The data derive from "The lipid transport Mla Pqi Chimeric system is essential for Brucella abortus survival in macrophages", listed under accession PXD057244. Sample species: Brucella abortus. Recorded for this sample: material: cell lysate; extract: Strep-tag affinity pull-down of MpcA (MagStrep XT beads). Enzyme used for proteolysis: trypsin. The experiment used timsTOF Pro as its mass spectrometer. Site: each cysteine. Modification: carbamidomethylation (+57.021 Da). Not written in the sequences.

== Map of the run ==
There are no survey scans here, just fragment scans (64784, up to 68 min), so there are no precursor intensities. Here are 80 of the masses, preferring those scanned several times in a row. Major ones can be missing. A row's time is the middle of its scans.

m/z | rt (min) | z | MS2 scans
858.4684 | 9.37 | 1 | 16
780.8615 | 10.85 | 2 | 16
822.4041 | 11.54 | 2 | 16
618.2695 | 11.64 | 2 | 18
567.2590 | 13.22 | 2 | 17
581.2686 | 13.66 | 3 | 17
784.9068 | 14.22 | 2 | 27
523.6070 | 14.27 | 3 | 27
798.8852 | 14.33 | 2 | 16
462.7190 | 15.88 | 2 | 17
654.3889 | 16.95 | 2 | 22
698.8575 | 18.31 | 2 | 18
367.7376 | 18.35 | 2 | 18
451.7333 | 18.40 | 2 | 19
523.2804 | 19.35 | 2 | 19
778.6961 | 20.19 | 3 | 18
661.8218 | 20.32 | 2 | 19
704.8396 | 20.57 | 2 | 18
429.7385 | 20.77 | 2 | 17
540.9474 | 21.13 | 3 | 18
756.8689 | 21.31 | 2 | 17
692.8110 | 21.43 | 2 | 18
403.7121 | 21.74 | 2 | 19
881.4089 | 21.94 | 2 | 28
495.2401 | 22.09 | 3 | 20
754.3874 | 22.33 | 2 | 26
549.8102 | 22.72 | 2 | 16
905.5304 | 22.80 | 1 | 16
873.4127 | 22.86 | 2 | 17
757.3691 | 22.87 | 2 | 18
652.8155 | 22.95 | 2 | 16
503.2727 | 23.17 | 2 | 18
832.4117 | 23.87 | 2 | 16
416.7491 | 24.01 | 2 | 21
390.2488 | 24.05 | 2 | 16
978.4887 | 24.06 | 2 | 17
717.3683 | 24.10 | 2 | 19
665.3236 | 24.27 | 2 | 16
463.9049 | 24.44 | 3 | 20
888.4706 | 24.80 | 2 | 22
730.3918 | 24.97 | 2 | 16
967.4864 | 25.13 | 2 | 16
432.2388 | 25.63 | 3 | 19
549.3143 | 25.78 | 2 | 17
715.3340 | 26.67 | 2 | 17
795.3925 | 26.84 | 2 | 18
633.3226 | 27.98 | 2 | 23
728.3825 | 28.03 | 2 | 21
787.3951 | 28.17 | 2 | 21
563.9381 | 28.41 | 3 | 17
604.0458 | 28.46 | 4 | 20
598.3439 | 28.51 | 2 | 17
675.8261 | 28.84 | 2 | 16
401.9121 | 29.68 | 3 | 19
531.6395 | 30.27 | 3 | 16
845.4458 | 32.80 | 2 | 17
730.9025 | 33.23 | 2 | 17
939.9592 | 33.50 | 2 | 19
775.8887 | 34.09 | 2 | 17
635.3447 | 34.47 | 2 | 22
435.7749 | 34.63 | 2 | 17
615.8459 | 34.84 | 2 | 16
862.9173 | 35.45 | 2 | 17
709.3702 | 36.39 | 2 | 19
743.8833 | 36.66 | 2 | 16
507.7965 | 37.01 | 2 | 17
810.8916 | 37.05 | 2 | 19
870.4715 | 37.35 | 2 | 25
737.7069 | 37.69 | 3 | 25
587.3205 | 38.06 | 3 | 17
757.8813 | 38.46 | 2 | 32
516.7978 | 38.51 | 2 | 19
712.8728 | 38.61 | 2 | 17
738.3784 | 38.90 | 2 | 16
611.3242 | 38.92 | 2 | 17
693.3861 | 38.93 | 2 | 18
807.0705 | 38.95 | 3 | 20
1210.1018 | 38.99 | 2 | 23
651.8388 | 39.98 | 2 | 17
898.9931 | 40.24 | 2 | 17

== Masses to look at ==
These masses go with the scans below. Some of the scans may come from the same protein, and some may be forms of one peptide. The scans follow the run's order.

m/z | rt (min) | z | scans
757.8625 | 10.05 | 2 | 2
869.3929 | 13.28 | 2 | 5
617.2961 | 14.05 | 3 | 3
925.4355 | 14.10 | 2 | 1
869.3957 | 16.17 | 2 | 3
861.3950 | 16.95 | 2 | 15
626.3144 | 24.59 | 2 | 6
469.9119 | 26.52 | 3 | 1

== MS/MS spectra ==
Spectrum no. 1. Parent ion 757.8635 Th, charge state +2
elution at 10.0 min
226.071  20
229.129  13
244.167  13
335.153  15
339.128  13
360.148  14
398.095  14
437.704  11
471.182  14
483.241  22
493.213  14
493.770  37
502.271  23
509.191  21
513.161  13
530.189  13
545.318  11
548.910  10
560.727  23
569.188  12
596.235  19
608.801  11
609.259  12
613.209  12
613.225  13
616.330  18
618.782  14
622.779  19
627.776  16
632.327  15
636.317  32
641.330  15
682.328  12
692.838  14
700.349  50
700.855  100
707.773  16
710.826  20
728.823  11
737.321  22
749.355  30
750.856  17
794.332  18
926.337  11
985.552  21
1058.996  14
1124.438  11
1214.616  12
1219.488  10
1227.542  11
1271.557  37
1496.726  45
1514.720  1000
Best hit: DQGNDTPSRGSGVPK - 90%
Protein: ATP-dependent zinc metalloprotease FtsH (ftsH, Q57BI9)
Peak annotations: 1514.720 parent, 700.349 y14^2, 1271.557 b13, 636.317 y13^2, 749.355 parent-NH3^2, 985.552 y10, 627.776 b13-NH3^2, 244.167 y2, 513.161 b5-NH3, 613.225 b6-H2O, 530.189 b5, 1214.616 y12

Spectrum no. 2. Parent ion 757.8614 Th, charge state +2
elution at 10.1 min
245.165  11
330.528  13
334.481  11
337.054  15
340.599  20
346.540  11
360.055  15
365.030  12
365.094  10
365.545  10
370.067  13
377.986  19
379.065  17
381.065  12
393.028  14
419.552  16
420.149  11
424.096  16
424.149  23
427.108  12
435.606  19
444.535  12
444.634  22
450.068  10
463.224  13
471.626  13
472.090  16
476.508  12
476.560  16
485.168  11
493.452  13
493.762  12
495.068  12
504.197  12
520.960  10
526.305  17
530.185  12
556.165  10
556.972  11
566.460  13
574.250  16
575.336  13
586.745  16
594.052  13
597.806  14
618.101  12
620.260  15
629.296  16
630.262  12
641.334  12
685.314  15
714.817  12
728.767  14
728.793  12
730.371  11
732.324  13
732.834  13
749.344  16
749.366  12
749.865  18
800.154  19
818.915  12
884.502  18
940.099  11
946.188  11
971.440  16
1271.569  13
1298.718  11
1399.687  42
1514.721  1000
Best hit: DQGNDTPSRGSGVPK - 90%
Protein: ATP-dependent zinc metalloprotease FtsH (ftsH, Q57BI9)
Peak annotations: 1514.721 parent, 1399.687 y14, 884.502 y9, 526.305 y6-H2O, 586.745 b12^2, 749.344 parent-NH3^2, 1271.569 b13, 530.185 b5

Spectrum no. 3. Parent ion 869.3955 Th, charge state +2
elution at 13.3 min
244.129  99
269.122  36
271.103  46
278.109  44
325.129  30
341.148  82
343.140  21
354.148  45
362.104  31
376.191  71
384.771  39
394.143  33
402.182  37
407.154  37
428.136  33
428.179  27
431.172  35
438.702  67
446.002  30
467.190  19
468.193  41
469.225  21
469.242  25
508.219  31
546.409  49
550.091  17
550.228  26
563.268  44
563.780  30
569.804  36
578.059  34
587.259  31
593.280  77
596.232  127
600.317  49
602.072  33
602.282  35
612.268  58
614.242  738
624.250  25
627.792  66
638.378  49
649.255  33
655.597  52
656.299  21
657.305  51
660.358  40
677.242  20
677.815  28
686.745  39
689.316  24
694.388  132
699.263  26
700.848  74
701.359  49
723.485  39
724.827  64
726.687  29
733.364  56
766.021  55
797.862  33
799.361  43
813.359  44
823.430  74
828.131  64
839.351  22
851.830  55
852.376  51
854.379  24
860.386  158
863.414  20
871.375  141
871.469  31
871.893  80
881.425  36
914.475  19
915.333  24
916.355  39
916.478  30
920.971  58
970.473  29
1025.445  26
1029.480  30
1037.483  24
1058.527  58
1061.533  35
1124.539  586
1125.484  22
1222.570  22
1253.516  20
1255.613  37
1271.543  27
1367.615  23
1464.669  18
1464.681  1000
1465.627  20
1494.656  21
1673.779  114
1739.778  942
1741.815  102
Best hit: GSEPGGEPGM(ox)EPKPQPQ - 99%
Protein: ATP-dependent zinc metalloprotease FtsH (ftsH, Q57BI9)
Peak annotations: 1464.681 y14, 614.242 b7, 1124.539 y10, 860.386 parent-H2O^2, 694.388 y6, 596.232 b7-H2O, 244.129 y2, 341.148 internal EPGG, 823.430 y7, 970.473 y8, 428.179 b5, 469.242 y4, 1367.615 y13, 1494.656 b15, 467.190 b6-H2O

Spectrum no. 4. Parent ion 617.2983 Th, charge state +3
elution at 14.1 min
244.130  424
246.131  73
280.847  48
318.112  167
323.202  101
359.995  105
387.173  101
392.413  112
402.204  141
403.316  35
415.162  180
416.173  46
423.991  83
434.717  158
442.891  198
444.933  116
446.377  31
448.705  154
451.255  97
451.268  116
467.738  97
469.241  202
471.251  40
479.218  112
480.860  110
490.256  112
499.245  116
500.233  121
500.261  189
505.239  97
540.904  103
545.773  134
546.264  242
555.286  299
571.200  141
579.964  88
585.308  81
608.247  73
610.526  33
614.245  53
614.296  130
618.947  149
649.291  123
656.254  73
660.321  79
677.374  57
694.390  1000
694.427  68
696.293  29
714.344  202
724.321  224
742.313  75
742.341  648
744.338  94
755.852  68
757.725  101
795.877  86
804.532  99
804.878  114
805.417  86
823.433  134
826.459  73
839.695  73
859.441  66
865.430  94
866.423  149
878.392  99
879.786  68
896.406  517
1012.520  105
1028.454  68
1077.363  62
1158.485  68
Against scan 3, the neutral mass is about 112.10 Da heavier. Shared peaks include scan 3's y2, y4, y6 and y7.
Best hit: KGSEPGGEPGMEPKPQPQ - 90%
Protein: ATP-dependent zinc metalloprotease FtsH (ftsH, Q57BI9)
Peak annotations: 694.390 y6, 742.341 b8, 896.406 b10, 244.130 y2, 546.264 y10-NH3^2, 724.321 b8-H2O, 469.241 y4, 714.344 a8, 415.162 internal EPGM, 318.112 internal GME, 448.705 b10^2, 402.204 b4, 545.773 y10-H2O^2, 823.433 y7, 451.268 internal PKPQ, 499.245 b5, 878.392 b10-H2O, 805.417 y7-H2O, 677.374 y6-NH3

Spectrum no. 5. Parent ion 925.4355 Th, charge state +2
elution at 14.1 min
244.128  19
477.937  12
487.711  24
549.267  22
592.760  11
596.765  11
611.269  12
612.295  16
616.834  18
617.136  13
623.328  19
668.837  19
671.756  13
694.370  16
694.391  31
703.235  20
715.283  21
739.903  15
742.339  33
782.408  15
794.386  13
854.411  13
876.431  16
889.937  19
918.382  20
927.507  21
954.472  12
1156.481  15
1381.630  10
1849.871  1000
Same neutral mass as scan 4, in a different charge state and at about the same time. Shared peaks include scan 4's b8, y2 and y6.
Best hit: KGSEPGGEPGMEPKPQPQ - 90%
Protein: ATP-dependent zinc metalloprotease FtsH (ftsH, Q57BI9)
Peak annotations: 1849.871 parent, 742.339 b8, 694.391 y6, 244.128 y2, 1156.481 b12, 954.472 y8, 1381.630 b14

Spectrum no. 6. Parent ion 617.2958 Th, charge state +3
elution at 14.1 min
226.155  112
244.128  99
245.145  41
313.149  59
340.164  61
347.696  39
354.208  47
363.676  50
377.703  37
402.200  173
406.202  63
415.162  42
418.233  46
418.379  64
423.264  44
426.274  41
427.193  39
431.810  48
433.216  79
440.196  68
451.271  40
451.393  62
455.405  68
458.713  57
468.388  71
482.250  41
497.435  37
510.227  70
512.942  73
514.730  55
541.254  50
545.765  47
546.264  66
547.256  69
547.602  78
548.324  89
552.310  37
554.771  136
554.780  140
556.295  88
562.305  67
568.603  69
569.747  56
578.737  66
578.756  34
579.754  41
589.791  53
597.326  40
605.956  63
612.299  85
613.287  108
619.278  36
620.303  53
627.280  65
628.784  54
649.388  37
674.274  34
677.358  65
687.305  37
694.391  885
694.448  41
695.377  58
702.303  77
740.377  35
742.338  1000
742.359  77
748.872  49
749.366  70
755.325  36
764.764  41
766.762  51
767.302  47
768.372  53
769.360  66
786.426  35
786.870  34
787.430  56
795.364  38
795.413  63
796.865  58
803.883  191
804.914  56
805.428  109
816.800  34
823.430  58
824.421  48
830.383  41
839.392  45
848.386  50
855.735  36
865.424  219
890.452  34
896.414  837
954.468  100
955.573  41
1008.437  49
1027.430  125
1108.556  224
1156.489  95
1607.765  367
The same precursor as scan 4 and at about the same time. The peaks in common include that scan's b4, b8, b10, y2, y6 and y7.
Best hit: KGSEPGGEPGMEPKPQPQ - 99%
Protein: ATP-dependent zinc metalloprotease FtsH (ftsH, Q57BI9)
Peak annotations: 742.338 b8, 694.391 y6, 896.414 b10, 1108.556 y10, 803.883 b16^2, 402.200 b4, 554.780 y10^2, 226.155 internal PK, 805.428 y7-H2O, 613.287 b7, 954.468 y8, 244.128 y2, 1156.489 b12, 548.324 internal PKPQP, 440.196 b10-NH3^2, 546.264 y10-NH3^2, 627.280 b13^2, 677.358 y6-NH3, 823.430 y7, 569.747 b12-H2O^2, 545.765 y10-H2O^2, 839.392 b9, 451.271 internal PKPQ, 597.326 y5, 347.696 y6^2, 795.364 b16-NH3^2, 578.756 b12^2

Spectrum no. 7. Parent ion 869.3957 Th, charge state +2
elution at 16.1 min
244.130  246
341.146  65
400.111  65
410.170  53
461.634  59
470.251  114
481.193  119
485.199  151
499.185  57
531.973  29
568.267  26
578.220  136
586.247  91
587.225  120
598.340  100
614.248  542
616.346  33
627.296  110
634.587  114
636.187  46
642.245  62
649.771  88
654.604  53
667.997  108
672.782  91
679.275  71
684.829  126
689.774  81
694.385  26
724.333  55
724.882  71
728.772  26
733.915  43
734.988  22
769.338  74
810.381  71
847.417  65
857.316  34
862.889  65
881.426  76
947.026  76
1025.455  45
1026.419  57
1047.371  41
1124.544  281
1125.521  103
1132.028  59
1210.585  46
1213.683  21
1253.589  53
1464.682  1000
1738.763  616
Same precursor as scan 3, but 3 min later. Shared peaks include scan 3's b7, y2, y6, y10 and y14.
Best hit: GSEPGGEPGM(ox)EPKPQPQ - 90%
Protein: ATP-dependent zinc metalloprotease FtsH (ftsH, Q57BI9)
Peak annotations: 1464.682 y14, 614.248 b7, 1124.544 y10, 244.130 y2, 485.199 b6, 627.296 y11^2, 586.247 a7, 341.146 internal EPGG, 724.333 y14-NH3^2, 410.170 b5-H2O, 1253.589 y11, 694.385 y6

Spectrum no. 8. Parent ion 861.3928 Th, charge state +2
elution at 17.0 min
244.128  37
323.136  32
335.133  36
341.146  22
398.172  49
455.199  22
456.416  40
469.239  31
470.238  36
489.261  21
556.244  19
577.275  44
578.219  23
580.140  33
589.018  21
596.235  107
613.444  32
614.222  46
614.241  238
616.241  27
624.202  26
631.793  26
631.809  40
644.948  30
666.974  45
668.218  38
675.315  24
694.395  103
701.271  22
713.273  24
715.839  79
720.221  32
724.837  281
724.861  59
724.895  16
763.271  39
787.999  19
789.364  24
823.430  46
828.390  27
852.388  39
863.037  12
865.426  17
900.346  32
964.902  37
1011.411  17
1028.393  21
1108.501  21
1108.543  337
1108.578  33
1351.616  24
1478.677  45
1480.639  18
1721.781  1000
Compared with scan 3, this peptide measures about 16.01 Da lighter. The peaks in common include that scan's b7, y2, y4, y6 and y7. Moved by the same mass: that scan's b15 to 1478.677, y10 to 1108.543, y13 to 1351.616.
Best hit: GSEPGGEPGMEPKPQPQ - 99%
Protein: ATP-dependent zinc metalloprotease FtsH (ftsH, Q57BI9)
Peak annotations: 1721.781 parent, 1108.543 y10, 724.837 y14^2, 614.241 b7, 596.235 b7-H2O, 694.395 y6, 715.839 y14-H2O^2, 823.430 y7, 1478.677 b15, 852.388 parent-H2O^2, 244.128 y2, 469.239 y4, 789.364 y15^2, 1351.616 y13, 341.146 internal EPGG, 1028.393 b11

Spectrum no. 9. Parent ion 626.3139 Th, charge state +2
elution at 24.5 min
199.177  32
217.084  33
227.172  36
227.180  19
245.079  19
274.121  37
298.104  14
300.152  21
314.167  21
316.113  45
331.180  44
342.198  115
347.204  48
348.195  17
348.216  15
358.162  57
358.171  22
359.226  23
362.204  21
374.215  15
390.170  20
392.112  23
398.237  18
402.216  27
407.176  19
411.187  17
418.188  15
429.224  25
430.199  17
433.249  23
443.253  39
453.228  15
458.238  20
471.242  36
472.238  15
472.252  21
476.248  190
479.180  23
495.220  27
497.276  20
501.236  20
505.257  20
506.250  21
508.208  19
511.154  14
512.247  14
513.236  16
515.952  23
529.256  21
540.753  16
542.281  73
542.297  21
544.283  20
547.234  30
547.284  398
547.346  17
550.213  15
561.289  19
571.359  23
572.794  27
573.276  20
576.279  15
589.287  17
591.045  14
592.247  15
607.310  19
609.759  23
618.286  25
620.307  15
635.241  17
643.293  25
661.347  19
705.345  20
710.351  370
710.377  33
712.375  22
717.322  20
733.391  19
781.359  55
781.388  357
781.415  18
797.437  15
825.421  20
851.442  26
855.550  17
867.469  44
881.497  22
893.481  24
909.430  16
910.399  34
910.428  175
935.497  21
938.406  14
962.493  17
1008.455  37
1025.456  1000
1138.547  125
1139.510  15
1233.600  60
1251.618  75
Best hit: LIDEAYAEATR - 99%
Protein: ATP-dependent zinc metalloprotease FtsH (ftsH, Q57BI9)
Peak annotations: 1025.456 y9, 547.284 y5, 710.351 y6, 781.388 y7, 476.248 y4, 910.428 y8, 1138.547 y10, 342.198 b3, 1251.618 parent, 542.281 b5, 358.162 internal IDE, 347.204 y3, 316.113 internal DEA, 443.253 a4, 471.242 b4, 227.172 b2, 217.084 internal DE-CO, 199.177 a2, 479.180 internal DEAY, 458.238 y4-H2O, 705.345 b6, 245.079 internal DE, 513.236 y9^2, 453.228 b4-H2O, 298.104 internal DEA-H2O

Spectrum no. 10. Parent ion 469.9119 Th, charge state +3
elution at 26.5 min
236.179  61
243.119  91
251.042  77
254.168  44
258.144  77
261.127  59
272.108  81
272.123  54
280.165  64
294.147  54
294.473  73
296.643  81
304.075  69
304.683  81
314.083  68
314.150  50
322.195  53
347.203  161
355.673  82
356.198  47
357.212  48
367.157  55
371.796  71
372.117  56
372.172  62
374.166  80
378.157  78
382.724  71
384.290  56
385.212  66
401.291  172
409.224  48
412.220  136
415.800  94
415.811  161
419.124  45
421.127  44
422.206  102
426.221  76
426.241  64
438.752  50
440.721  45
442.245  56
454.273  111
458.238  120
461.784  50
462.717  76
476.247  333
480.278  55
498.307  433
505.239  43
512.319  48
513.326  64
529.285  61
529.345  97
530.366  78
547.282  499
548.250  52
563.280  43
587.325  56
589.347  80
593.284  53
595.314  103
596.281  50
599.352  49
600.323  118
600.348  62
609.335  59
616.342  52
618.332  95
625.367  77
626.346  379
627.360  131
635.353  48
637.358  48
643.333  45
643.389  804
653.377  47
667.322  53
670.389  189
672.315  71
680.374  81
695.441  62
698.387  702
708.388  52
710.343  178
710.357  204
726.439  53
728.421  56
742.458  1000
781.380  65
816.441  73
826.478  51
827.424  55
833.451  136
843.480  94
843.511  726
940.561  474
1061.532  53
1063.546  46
Against scan 9, this peptide measures about 156.10 Da heavier. Recurring here: that scan's y3, y4, y5, y6 and y7. Moved by the same mass: that scan's b3 to 498.307 (b4 here), b5 to 698.387 (b6 here).
Best hit: RLIDEAYAEATR - 99%
Protein: ATP-dependent zinc metalloprotease FtsH (ftsH, Q57BI9)
Peak annotations: 698.387 b6, 547.282 y5, 498.307 b4, 476.247 y4, 670.389 a6, 710.343 y6, 347.203 y3, 458.238 y4-H2O, 355.673 y6^2, 680.374 b6-H2O, 781.380 y7, 609.335 b5-H2O, 272.123 internal AEA, 1061.532 b9
Probably mixed in: PTVNQLIR, charge 2, m/z 470.78; its peaks: 412.220 b4, 529.345 y4, 643.389 y5, 742.458 y6

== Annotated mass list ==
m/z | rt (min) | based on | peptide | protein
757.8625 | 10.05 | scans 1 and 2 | DQGNDTPSRGSGVPK | ftsH
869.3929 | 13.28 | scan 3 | GSEPGGEPGM(ox)EPKPQPQ | ftsH
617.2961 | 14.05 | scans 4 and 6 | KGSEPGGEPGMEPKPQPQ | ftsH
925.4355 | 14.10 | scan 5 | KGSEPGGEPGMEPKPQPQ | ftsH
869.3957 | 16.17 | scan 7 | GSEPGGEPGM(ox)EPKPQPQ | ftsH
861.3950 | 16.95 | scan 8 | GSEPGGEPGMEPKPQPQ | ftsH
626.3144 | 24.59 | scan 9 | LIDEAYAEATR | ftsH
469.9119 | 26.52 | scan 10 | RLIDEAYAEATR | ftsH

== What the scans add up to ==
- Scans 1, 2, 3, 4, 5, 6, 7, 8, 9 and 10: 5 peptides of ATP-dependent zinc metalloprotease FtsH (ftsH, Q57BI9). These scans cover residues 555-566, 605-619 and 627-644 of its 644 residues.